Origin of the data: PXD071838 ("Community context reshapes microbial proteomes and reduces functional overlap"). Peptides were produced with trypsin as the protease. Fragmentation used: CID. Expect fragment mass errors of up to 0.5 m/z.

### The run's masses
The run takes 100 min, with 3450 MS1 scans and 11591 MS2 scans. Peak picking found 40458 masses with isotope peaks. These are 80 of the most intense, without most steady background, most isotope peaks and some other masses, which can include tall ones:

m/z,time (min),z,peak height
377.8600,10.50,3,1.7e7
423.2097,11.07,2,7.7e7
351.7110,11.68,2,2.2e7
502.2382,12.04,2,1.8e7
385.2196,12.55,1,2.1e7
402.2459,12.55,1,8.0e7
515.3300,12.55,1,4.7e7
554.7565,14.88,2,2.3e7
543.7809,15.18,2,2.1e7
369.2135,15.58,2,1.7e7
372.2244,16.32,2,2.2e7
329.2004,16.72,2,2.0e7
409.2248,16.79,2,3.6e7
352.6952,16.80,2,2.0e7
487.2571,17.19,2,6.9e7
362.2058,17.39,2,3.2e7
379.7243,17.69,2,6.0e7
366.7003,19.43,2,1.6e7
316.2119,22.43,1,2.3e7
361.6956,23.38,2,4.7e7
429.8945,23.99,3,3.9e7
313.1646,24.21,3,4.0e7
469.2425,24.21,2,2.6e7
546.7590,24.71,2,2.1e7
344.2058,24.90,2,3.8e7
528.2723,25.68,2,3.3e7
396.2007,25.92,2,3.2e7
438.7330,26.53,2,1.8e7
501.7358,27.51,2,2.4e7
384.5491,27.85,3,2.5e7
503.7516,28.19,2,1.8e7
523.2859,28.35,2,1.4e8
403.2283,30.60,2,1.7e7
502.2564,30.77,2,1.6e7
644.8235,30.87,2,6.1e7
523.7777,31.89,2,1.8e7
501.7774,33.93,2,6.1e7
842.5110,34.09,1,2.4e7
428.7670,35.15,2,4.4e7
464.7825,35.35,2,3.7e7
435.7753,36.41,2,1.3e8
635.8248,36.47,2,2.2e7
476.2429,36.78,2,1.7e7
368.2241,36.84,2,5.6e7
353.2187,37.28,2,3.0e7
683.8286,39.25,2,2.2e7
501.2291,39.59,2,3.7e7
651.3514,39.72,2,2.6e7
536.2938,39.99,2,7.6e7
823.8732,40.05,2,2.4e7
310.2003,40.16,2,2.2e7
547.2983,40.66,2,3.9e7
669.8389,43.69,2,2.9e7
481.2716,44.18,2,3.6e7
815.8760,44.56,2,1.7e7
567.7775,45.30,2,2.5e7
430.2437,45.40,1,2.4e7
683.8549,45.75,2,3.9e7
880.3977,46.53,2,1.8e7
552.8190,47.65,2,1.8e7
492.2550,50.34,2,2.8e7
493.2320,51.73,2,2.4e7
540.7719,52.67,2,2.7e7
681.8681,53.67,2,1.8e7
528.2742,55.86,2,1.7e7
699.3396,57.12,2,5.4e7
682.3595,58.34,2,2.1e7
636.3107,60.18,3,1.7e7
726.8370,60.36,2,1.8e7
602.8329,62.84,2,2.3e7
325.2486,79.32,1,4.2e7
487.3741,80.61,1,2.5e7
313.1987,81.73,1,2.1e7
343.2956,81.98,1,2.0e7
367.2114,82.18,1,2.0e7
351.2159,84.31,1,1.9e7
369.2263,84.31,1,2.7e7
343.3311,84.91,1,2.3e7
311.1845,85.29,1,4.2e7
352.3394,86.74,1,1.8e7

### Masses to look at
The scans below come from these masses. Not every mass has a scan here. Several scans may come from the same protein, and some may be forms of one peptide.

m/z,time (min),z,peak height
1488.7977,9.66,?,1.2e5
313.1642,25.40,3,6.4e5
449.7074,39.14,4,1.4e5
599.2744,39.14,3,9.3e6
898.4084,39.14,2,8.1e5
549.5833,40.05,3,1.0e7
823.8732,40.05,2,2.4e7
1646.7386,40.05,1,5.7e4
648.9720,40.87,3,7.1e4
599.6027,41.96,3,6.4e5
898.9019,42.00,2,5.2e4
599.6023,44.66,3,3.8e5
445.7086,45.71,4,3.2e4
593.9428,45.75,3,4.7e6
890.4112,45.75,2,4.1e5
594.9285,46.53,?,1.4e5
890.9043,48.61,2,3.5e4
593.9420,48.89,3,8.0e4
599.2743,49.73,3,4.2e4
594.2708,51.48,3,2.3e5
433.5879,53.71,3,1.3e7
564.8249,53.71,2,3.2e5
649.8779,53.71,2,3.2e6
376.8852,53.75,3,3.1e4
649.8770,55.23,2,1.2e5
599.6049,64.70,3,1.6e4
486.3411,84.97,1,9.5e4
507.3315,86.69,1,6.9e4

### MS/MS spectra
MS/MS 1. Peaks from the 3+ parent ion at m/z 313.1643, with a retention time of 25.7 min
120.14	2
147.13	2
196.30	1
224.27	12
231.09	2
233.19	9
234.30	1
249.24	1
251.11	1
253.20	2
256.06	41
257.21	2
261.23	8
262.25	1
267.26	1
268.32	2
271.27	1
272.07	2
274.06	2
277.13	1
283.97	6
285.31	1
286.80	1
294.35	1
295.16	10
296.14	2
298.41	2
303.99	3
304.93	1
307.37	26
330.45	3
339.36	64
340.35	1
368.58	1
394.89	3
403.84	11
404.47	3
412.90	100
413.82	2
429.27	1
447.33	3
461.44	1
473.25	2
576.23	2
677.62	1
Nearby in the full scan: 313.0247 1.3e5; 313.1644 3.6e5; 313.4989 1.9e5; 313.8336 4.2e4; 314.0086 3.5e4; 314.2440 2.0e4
Best hit: IFTEYHK
Probability: 0.99
Peak annotations: y3++ = 224.27; a2+ = 233.19; b2+ = 261.23; prec-H2O+++ = 307.37; y5++ = 339.36; y6-H2O++ = 403.84; y6++ = 412.90; y3+ = 447.33

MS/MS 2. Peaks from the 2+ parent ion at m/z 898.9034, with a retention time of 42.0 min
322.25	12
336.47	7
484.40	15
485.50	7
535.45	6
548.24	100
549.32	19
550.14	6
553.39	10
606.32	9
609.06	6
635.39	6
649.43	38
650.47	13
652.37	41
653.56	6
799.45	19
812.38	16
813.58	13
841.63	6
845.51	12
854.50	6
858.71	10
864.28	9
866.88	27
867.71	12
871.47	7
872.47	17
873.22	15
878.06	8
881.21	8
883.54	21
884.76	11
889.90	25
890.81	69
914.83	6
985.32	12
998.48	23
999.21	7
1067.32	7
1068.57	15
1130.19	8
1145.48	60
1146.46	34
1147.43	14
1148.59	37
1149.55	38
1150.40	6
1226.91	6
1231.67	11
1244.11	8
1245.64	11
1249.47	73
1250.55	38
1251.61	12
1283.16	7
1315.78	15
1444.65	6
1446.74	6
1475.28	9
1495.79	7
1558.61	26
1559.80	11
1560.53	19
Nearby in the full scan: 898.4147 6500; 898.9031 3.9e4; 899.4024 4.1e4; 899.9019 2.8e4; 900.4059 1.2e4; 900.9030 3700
Best hit: THNQ[Deamidated]AVFDAYTPEM[Oxidation]R
Probability: 0.80
Close rivals: THN[Deamidated]QAVFDAYTPEM[Oxidation]R, probability 0.15
Peak annotations under the best match: y2+ = 322.25; b5-H2O+ = 535.45; y4+ = 548.24; y4+ isotope = 549.32; b5+ = 553.39; b6-NH3+ = 635.39; y5+ = 649.43; y5+ isotope = 650.47; b6+ = 652.37; b6+ isotope = 653.56; b7+ = 799.45; y6+ = 812.38; y7+ = 883.54; prec-H2O++ = 889.90; prec-NH3++ = 890.81; b9+ = 985.32; y8+ = 998.48; y9+ = 1145.48; y9+ isotope = 1146.46; b10+ = 1148.59; b11-H2O+ = 1231.67; b11+ = 1249.47; b11+ isotope = 1250.55; y11+ = 1315.78; y12+ = 1444.65; y13+ = 1558.61; y13+ isotope = 1559.80

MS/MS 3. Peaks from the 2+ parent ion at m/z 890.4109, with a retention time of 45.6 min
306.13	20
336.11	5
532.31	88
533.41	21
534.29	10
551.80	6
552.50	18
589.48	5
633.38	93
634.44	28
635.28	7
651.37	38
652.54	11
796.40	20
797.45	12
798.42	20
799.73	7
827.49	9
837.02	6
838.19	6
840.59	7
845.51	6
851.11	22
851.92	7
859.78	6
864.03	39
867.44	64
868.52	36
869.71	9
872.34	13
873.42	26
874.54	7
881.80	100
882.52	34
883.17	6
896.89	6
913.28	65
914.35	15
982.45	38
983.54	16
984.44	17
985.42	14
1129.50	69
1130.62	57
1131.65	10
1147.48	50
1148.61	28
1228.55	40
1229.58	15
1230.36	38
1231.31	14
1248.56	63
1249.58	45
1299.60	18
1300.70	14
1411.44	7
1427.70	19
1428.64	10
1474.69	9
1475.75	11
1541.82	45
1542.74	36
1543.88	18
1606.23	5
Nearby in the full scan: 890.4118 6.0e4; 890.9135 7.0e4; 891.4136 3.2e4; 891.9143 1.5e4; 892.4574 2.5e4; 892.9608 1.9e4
Best hit: THNQAVFDAYTPEMR
Probability: 0.99
Peak annotations: y2+ = 306.13; b3-NH3+ = 336.11; y4+ = 532.31; y4+ isotope = 533.41; y5+ = 633.38; y5+ isotope = 634.44; b6+ = 651.37; b6+ isotope = 652.54; y6+ = 796.40; y6+ isotope = 797.45; b7+ = 798.42; y7+ = 867.44; y7+ isotope = 868.52; prec-H2O++ = 881.80; b8+ = 913.28; b8+ isotope = 914.35; y8+ = 982.45; y8+ isotope = 983.54; b9+ = 984.44; y9+ = 1129.50; y9+ isotope = 1130.62; b10+ = 1147.48; b10+ isotope = 1148.61; y10+ = 1228.55; y10+ isotope = 1229.58; b11+ = 1248.56; b11+ isotope = 1249.58; y11+ = 1299.60; y11+ isotope = 1300.70; y12+ = 1427.70; y12+ isotope = 1428.64; b13+ = 1474.69; y13+ = 1541.82; y13+ isotope = 1542.74

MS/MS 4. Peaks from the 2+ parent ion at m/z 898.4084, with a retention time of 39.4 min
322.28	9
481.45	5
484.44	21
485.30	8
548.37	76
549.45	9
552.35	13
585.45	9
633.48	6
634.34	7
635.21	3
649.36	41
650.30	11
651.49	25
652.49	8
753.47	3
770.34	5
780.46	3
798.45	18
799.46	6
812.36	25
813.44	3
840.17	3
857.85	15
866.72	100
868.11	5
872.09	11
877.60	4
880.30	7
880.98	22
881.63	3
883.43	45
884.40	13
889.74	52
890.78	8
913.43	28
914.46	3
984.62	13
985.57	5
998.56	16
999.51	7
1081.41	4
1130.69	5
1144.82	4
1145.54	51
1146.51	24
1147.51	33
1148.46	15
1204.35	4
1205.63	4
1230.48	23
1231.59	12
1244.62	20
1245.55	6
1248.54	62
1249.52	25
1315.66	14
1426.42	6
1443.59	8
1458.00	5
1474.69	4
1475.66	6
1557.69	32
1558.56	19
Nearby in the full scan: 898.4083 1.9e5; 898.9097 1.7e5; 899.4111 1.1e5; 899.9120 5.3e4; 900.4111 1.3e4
Against scan 3, this peptide measures about 16.00 Da heavier. The peaks in common include scan 3's b6+, b7+, b8+, b9+, b10+, b11+ and b13+. Shifted by that mass: scan 3's y2+ to 322.28, y4+ to 548.37, y5+ to 649.36, y6+ to 812.36, y7+ to 883.43.
Best hit: THNQAVFDAYTPEM[Oxidation]R
Probability: 0.99
Peak annotations: y2+ = 322.28; b4+ = 481.45; y4+ = 548.37; y4+ isotope = 549.45; b5+ = 552.35; b6-H2O+ = 633.48; b6-NH3+ = 634.34; b6-NH3+ isotope = 635.21; y5+ = 649.36; y5+ isotope = 650.30; b6+ = 651.49; b6+ isotope = 652.49; b7-H2O+ = 780.46; b7+ = 798.45; b7+ isotope = 799.46; y6+ = 812.36; y6+ isotope = 813.44; y7+ = 883.43; y7+ isotope = 884.40; prec-H2O++ = 889.74; b8+ = 913.43; b8+ isotope = 914.46; b9+ = 984.62; b9+ isotope = 985.57; y8+ = 998.56; y8+ isotope = 999.51; b10-NH3+ = 1130.69; y9+ = 1145.54; y9+ isotope = 1146.51; b10+ = 1147.51; b10+ isotope = 1148.46; y10+ = 1244.62; y10+ isotope = 1245.55; b11+ = 1248.54; b11+ isotope = 1249.52; y11+ = 1315.66; y12+ = 1443.59; b13+ = 1474.69; y13+ = 1557.69; y13+ isotope = 1558.56

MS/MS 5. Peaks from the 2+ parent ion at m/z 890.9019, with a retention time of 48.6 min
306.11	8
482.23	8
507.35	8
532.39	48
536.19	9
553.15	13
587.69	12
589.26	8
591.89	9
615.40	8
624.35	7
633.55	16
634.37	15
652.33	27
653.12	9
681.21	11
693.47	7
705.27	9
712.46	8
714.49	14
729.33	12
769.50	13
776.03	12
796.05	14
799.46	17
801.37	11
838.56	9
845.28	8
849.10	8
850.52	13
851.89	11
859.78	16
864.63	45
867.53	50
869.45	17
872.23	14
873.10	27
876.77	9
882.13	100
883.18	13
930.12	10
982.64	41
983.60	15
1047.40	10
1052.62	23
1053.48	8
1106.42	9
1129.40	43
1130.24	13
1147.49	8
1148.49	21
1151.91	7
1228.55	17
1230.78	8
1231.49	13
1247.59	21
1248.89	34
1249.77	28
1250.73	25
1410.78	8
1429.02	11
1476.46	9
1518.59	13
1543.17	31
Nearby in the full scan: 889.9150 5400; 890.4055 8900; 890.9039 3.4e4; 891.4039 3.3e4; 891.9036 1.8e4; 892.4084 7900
Against scan 3, the neutral mass is about 0.98 Da heavier. Shared peaks include that scan's y2+, y4+, y5+, y7+, y8+, y9+ and y10+.
Best hit: THN[Deamidated]QAVFDAYTPEMR
Probability: 0.60
Close rivals: THNQ[Deamidated]AVFDAYTPEMR, probability 0.35
Peak annotations under the best match: y2+ = 306.11; b4+ = 482.23; y4+ = 532.39; b5-NH3+ = 536.19; b5+ = 553.15; y5-H2O+ = 615.40; a6+ = 624.35; y5+ = 633.55; b6+ = 652.33; y12++ = 714.49; b7+ = 799.46; y7-NH3+ = 850.52; y7+ = 867.53; prec-H2O++ = 882.13; y8+ = 982.64; y8+ isotope = 983.60; y9+ = 1129.40; y9+ isotope = 1130.24; b10+ = 1148.49; y10+ = 1228.55; b11-H2O+ = 1231.49; y12-NH3+ = 1410.78; y13+ = 1543.17

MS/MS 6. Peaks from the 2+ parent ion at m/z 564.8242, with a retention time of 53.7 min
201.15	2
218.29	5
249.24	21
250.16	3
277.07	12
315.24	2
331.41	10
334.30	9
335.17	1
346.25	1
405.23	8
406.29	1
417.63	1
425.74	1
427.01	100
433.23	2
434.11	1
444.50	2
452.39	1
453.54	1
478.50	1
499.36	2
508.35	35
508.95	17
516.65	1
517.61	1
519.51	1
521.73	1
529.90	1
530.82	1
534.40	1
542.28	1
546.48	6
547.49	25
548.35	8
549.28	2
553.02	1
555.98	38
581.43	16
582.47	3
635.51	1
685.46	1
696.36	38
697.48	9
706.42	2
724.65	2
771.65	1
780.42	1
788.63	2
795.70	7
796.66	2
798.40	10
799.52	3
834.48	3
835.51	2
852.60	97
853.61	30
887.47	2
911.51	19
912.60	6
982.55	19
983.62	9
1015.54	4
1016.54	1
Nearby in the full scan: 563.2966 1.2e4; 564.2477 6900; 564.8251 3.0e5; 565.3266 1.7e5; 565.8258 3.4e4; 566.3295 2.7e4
Best hit: LYGVDHLIAK
Probability: 0.99
Peak annotations: y2+ = 218.29; a2+ = 249.24; b2+ = 277.07; y3+ = 331.41; b3+ = 334.30; a4+ = 405.23; y8++ = 427.01; y9++ = 508.35; prec-H2O++ = 555.98; y5+ = 581.43; y5+ isotope = 582.47; y6+ = 696.36; y6+ isotope = 697.48; y7+ = 795.70; y7+ isotope = 796.66; b7+ = 798.40; b7+ isotope = 799.52; y8-H2O+ = 834.48; y8+ = 852.60; y8+ isotope = 853.61; b8+ = 911.51; b8+ isotope = 912.60; b9+ = 982.55; b9+ isotope = 983.62; y9+ = 1015.54; y9+ isotope = 1016.54

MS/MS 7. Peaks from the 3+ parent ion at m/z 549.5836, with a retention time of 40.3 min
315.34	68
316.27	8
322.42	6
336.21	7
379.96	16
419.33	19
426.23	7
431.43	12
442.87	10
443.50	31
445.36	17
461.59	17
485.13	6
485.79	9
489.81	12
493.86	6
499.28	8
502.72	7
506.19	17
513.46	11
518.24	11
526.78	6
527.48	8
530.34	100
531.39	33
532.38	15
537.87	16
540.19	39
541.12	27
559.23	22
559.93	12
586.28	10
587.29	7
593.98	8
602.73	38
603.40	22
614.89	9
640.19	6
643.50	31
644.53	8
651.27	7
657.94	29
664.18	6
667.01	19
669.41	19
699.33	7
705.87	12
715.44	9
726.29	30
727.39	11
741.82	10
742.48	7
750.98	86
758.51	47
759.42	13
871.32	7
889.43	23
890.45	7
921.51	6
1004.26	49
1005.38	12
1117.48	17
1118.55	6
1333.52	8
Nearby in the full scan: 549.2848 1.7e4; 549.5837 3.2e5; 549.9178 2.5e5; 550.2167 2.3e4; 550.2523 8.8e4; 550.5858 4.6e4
Best hit: AM[Oxidation]AESYGYDISQPAK
Probability: 0.99
Peak annotations: y3+ = 315.34; y6++ = 322.42; y7++ = 379.96; b4+ = 419.33; y4-NH3+ = 426.23; y4+ = 443.50; b8++ = 445.36; y8++ = 461.59; y9++ = 489.81; b9-H2O++ = 493.86; b9++ = 502.72; b5+ = 506.19; y5-NH3+ = 513.46; y5+ = 530.34; y5+ isotope = 531.39; b10++ = 559.23; b11-H2O++ = 593.98; b11++ = 602.73; y11++ = 614.89; y6+ = 643.50; y6+ isotope = 644.53; b6-H2O+ = 651.27; b12-H2O++ = 657.94; b12++ = 667.01; b6+ = 669.41; b7+ = 726.29; b7+ isotope = 727.39; b14++ = 750.98; y7+ = 758.51; y7+ isotope = 759.42; b8+ = 889.43; b8+ isotope = 890.45; y8+ = 921.51; b9+ = 1004.26; b9+ isotope = 1005.38; b10+ = 1117.48; b10+ isotope = 1118.55

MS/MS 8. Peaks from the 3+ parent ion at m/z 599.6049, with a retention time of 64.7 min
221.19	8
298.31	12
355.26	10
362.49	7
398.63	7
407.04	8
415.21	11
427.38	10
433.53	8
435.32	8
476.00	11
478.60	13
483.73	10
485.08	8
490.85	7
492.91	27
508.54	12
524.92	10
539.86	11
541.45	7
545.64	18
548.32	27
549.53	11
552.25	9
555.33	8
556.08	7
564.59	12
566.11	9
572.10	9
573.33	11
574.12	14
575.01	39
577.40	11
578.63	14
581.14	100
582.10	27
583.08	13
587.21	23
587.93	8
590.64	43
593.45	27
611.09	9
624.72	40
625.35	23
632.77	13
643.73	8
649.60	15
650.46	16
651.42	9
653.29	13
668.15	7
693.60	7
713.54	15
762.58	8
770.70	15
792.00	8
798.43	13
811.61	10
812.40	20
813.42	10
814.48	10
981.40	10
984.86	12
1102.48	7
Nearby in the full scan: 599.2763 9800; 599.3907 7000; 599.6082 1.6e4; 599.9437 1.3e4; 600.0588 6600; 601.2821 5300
Best hit: no reliable match

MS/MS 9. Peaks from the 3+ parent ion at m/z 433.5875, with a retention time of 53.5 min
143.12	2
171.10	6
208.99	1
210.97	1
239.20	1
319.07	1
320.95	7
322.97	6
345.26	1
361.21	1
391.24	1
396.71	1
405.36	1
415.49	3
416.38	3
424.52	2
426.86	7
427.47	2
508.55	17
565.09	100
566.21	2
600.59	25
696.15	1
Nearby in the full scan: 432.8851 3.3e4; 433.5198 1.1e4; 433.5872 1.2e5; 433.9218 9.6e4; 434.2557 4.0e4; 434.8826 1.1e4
Best hit: VALYGVDHLIAK
Probability: 0.90
Peak annotations: a2+ = 143.12; b2+ = 171.10; y8++ = 426.86; y9++ = 508.55; y10++ = 565.09; y11++ = 600.59

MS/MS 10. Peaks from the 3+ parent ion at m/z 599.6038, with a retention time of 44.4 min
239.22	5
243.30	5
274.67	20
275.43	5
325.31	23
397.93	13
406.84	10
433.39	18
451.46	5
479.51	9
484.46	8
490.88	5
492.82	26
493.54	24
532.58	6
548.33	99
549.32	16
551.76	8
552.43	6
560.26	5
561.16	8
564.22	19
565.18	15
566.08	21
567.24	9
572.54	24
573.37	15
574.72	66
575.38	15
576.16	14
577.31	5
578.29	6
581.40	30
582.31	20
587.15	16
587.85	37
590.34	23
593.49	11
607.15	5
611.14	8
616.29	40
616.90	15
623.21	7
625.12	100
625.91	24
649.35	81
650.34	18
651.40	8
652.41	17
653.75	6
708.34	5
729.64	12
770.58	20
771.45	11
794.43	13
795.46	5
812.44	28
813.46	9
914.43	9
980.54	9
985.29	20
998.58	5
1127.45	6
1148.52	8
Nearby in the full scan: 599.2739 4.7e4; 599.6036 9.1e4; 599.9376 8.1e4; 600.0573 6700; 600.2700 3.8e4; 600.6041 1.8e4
Best hit: THN[Deamidated]QAVFDAYTPEM[Oxidation]R
Probability: 0.50
Close rivals: THNQ[Deamidated]AVFDAYTPEM[Oxidation]R, probability 0.40
Peak annotations under the best match: b2+ = 239.22; y4++ = 274.67; y5++ = 325.31; y6++ = 406.84; y7-H2O++ or y3-H2O+ = 433.39; b9-H2O++ = 484.46; y8-H2O++ = 490.88; b9++ = 493.54; y4+ = 548.33; y4+ isotope = 549.32; y14+++ or b10-H2O++ = 566.08; b10++ = 574.72; b11-H2O++ = 616.29; b11++ = 625.12; y5+ = 649.35; y5+ isotope = 650.34; b6+ = 652.41; y6-H2O+ = 794.43; y6+ = 812.44; y6+ isotope = 813.46; b8+ = 914.43; y8+ = 998.58; b10+ = 1148.52

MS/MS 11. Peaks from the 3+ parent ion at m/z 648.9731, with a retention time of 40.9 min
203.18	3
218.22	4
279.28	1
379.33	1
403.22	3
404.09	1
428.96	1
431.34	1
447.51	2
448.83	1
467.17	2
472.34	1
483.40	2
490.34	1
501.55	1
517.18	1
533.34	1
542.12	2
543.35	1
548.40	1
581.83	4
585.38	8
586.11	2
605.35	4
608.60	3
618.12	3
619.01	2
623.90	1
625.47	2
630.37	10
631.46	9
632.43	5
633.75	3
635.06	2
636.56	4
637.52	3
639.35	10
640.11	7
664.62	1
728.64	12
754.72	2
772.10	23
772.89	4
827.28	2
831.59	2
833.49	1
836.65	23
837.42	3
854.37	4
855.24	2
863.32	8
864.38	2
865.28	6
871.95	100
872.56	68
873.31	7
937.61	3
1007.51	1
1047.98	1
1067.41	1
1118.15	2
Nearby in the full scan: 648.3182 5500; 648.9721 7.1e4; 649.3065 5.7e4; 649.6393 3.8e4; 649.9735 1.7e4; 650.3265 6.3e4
Best hit: AMAESYGYDISQPAKN[Deamidated]AK
Probability: 0.65
Close rivals: AMAESYGYDISQ[Deamidated]PAKNAK, probability 0.30
Peak annotations under the best match: b2+ = 203.18; y2+ = 218.22; b4+ = 403.22; b4+ isotope = 404.09; y16+++ = 581.83; y13++ = 728.64; y14++ = 772.10; y15++ = 836.65; y16-H2O++ or y16-NH3++ = 863.32; y16++ = 871.95; b8+ = 873.31; y17++ = 937.61

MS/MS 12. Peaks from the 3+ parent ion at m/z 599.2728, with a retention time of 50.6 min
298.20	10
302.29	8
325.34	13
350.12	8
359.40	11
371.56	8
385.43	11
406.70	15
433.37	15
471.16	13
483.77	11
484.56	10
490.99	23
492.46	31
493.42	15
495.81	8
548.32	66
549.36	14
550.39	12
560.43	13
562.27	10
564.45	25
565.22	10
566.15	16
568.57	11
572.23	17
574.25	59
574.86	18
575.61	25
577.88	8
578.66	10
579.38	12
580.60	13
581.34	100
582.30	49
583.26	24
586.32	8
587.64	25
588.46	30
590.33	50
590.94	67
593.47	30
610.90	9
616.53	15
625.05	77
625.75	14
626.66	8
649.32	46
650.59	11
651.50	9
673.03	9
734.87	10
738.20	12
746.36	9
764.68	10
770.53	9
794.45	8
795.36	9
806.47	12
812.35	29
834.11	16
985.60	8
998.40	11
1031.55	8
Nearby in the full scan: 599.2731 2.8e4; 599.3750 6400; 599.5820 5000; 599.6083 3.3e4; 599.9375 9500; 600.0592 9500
The same neutral mass as scan 4, in a different charge state, but 11 min later. Shared peaks include that scan's y4+, y5+, y6+ and y8+.
Best hit: THNQAVFDAYTPEM[Oxidation]R
Probability: 0.99
Peak annotations: y4+ = 548.32; y4+ isotope = 549.36; b10++ = 574.25; prec-H2O+++ = 593.47; b11++ = 625.05; y5+ = 649.32; b13++ = 738.20; y6-NH3+ = 795.36; y6+ = 812.35; y8+ = 998.40

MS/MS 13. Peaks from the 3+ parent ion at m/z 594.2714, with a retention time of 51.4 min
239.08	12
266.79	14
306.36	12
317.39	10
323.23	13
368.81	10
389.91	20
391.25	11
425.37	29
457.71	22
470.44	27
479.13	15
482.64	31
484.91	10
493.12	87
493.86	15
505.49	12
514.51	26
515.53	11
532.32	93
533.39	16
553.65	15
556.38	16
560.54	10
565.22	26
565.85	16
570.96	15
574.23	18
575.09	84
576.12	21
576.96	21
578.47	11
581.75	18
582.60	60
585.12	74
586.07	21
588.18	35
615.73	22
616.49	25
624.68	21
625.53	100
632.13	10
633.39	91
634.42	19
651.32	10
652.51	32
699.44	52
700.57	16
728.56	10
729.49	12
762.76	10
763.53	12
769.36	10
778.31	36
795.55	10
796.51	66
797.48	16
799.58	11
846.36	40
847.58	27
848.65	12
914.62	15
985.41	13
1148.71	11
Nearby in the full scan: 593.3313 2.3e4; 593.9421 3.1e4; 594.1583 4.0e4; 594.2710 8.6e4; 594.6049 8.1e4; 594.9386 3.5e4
Compared with scan 3, this peptide measures about 0.99 Da heavier. Shared peaks include that scan's y2+, y4+, y5+ and y6+.
Best hit: THN[Deamidated]QAVFDAYTPEMR
Probability: 0.55
Close rivals: THNQ[Deamidated]AVFDAYTPEMR, probability 0.40
Peak annotations under the best match: b2+ = 239.08; y4++ = 266.79; y2+ = 306.36; y5++ = 317.39; b8++ = 457.71; b9++ = 493.12; y4+ = 532.32; y4+ isotope = 533.39; y9++ = 565.22; b10++ = 575.09; b11-H2O++ or y5-NH3+ = 616.49; b11++ = 625.53; y5+ = 633.39; b6+ = 652.51; y6+ = 796.51; y6+ isotope = 797.48; b7+ = 799.58; b8+ = 914.62; b9+ = 985.41; b10+ = 1148.71

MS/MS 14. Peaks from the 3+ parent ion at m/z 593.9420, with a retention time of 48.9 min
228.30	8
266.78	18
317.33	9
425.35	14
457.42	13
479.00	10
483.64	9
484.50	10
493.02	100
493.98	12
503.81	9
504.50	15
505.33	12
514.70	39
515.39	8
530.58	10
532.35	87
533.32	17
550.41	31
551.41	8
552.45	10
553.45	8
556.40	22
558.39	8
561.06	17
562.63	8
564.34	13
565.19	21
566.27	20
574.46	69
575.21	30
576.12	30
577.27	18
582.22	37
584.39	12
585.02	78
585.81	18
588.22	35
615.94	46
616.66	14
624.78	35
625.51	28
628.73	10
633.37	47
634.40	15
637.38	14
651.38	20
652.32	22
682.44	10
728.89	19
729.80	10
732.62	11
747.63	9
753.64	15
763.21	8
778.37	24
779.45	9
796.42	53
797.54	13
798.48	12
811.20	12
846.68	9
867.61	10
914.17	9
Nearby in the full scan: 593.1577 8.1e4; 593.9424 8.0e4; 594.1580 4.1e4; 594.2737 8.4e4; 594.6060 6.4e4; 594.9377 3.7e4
The same neutral mass as scan 3, in a different charge state, but 3 min later. Recurring here: scan 3's b6+, y4+, y5+, y6+ and y7+.
Best hit: THNQAVFDAYTPEMR
Probability: 0.99
Peak annotations: b8++ = 457.42; b9++ = 493.02; y4+ = 532.35; y4+ isotope = 533.32; b5+ = 552.45; b10++ = 574.46; prec-H2O+++ = 588.22; b11-H2O++ = 615.94; b11++ = 624.78; y5+ = 633.37; y5+ isotope = 634.40; b6+ = 651.38; y6-H2O+ = 778.37; y6-H2O+ isotope = 779.45; y6+ = 796.42; y6+ isotope = 797.54; y7+ = 867.61

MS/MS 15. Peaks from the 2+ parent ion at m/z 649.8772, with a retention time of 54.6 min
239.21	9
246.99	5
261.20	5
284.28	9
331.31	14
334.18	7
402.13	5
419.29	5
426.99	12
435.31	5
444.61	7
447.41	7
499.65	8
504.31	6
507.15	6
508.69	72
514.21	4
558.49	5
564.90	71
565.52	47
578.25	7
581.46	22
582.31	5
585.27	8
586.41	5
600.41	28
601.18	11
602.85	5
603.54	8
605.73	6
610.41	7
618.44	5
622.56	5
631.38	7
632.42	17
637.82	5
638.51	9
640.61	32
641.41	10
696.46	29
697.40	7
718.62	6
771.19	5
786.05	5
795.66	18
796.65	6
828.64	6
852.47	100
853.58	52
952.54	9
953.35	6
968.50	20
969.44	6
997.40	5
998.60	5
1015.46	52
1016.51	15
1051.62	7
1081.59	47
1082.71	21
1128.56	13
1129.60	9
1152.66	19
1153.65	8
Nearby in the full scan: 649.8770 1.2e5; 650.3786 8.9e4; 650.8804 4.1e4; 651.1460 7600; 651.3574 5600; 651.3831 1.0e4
The same neutral mass as scan 9, in a different charge state. The peaks in common include that scan's y8++, y9++, y10++ and y11++.
Best hit: VALYGVDHLIAK
Probability: 0.99
Peak annotations: b3+ = 284.28; y3+ = 331.31; a4+ = 419.29; y8++ = 426.99; b4+ = 447.41; b5+ = 504.31; y9++ = 508.69; y10++ = 564.90; y5+ = 581.46; y5+ isotope = 582.31; b6-H2O+ = 585.27; y11++ = 600.41; b6+ = 603.54; prec-H2O++ = 640.61; y6+ = 696.46; y6+ isotope = 697.40; y7+ = 795.66; y7+ isotope = 796.65; y8+ = 852.47; y8+ isotope = 853.58; b9+ = 968.50; b9+ isotope = 969.44; y9-NH3+ = 998.60; y9+ = 1015.46; y9+ isotope = 1016.51; b10+ = 1081.59; b10+ isotope = 1082.71; y10+ = 1128.56; y10+ isotope = 1129.60; b11+ = 1152.66; b11+ isotope = 1153.65

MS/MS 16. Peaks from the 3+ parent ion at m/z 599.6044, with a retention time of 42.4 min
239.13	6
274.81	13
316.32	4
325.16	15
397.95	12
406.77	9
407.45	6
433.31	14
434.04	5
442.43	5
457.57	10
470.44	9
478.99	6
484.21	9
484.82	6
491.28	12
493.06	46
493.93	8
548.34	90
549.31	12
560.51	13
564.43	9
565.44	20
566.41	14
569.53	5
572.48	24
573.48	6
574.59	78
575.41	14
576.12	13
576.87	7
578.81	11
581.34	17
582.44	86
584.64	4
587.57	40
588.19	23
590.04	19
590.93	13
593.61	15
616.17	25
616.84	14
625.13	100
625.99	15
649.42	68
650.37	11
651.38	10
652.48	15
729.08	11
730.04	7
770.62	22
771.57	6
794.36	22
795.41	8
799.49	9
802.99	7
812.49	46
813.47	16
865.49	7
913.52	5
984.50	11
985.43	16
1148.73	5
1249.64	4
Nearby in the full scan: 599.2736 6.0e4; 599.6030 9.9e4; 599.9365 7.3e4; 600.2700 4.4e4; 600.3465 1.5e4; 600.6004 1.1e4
Compared with scan 4, this peptide measures about 0.99 Da heavier. Shared peaks include that scan's y4+, y5+ and y6+.
Best hit: THN[Deamidated]QAVFDAYTPEM[Oxidation]R
Probability: 0.55
Close rivals: THNQ[Deamidated]AVFDAYTPEM[Oxidation]R, probability 0.40
Peak annotations under the best match: b2+ = 239.13; y4++ = 274.81; y6++ = 406.77; y3-H2O+ or y7-H2O++ = 433.31; y7++ = 442.43; b9++ = 493.06; y4+ = 548.34; y4+ isotope = 549.31; y9-H2O++ = 564.43; b10++ = 574.59; b11++ = 625.13; y5+ = 649.42; y5+ isotope = 650.37; b6+ = 652.48; y6-H2O+ = 794.36; b7+ = 799.49; b14-H2O++ = 802.99; y6+ = 812.49; y6+ isotope = 813.47; y7-H2O+ = 865.49; b9+ = 985.43; b10+ = 1148.73; b11+ = 1249.64

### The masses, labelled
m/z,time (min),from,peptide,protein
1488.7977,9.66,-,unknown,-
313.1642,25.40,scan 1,IFTEYHK,Formate acetyltransferase (A0A1M5ZWD1)
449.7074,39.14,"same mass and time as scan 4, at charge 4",THNQAVFDAYTPEM[Oxidation]R,Formate acetyltransferase (A0A1M5ZWD1)
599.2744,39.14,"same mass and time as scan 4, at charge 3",THNQAVFDAYTPEM[Oxidation]R,Formate acetyltransferase (A0A1M5ZWD1)
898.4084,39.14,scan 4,THNQAVFDAYTPEM[Oxidation]R,Formate acetyltransferase (A0A1M5ZWD1)
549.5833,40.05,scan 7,AM[Oxidation]AESYGYDISQPAK,Formate acetyltransferase (A0A1M5ZWD1)
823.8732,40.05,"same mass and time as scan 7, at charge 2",AM[Oxidation]AESYGYDISQPAK,Formate acetyltransferase (A0A1M5ZWD1)
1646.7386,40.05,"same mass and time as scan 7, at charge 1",AM[Oxidation]AESYGYDISQPAK,Formate acetyltransferase (A0A1M5ZWD1)
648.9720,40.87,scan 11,AMAESYGYDISQPAKN[Deamidated]AK (site uncertain),Formate acetyltransferase (A0A1M5ZWD1)
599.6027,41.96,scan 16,THN[Deamidated]QAVFDAYTPEM[Oxidation]R (site uncertain),Formate acetyltransferase (A0A1M5ZWD1)
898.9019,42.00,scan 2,THNQ[Deamidated]AVFDAYTPEM[Oxidation]R (site uncertain),Formate acetyltransferase (A0A1M5ZWD1)
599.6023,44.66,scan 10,THN[Deamidated]QAVFDAYTPEM[Oxidation]R (site uncertain),Formate acetyltransferase (A0A1M5ZWD1)
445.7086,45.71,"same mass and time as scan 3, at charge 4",THNQAVFDAYTPEMR,Formate acetyltransferase (A0A1M5ZWD1)
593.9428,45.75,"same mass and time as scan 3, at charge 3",THNQAVFDAYTPEMR,Formate acetyltransferase (A0A1M5ZWD1)
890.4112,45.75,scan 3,THNQAVFDAYTPEMR,Formate acetyltransferase (A0A1M5ZWD1)
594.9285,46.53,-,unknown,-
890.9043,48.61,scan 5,THN[Deamidated]QAVFDAYTPEMR (site uncertain),Formate acetyltransferase (A0A1M5ZWD1)
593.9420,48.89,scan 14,THNQAVFDAYTPEMR,Formate acetyltransferase (A0A1M5ZWD1)
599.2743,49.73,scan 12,THNQAVFDAYTPEM[Oxidation]R,Formate acetyltransferase (A0A1M5ZWD1)
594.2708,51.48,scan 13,THN[Deamidated]QAVFDAYTPEMR (site uncertain),Formate acetyltransferase (A0A1M5ZWD1)
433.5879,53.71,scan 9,VALYGVDHLIAK,Formate acetyltransferase (A0A1M5ZWD1)
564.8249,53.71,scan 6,LYGVDHLIAK,Formate acetyltransferase (A0A1M5ZWD1)
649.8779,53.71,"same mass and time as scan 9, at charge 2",VALYGVDHLIAK,Formate acetyltransferase (A0A1M5ZWD1)
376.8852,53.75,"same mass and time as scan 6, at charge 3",LYGVDHLIAK,Formate acetyltransferase (A0A1M5ZWD1)
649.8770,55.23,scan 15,VALYGVDHLIAK,Formate acetyltransferase (A0A1M5ZWD1)
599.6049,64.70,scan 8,unknown,-
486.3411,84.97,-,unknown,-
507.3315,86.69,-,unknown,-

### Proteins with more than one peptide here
- Scans 1, 2, 3, 4, 5, 6, 7, 9, 10, 11, 12, 13, 14, 15 and 16: 6 peptides of Formate acetyltransferase (SAMN02745229_02783, A0A1M5ZWD1, Butyrivibrio fibrisolvens). These scans cover residues 143-164, 191-202 and 238-255 of its 764 residues.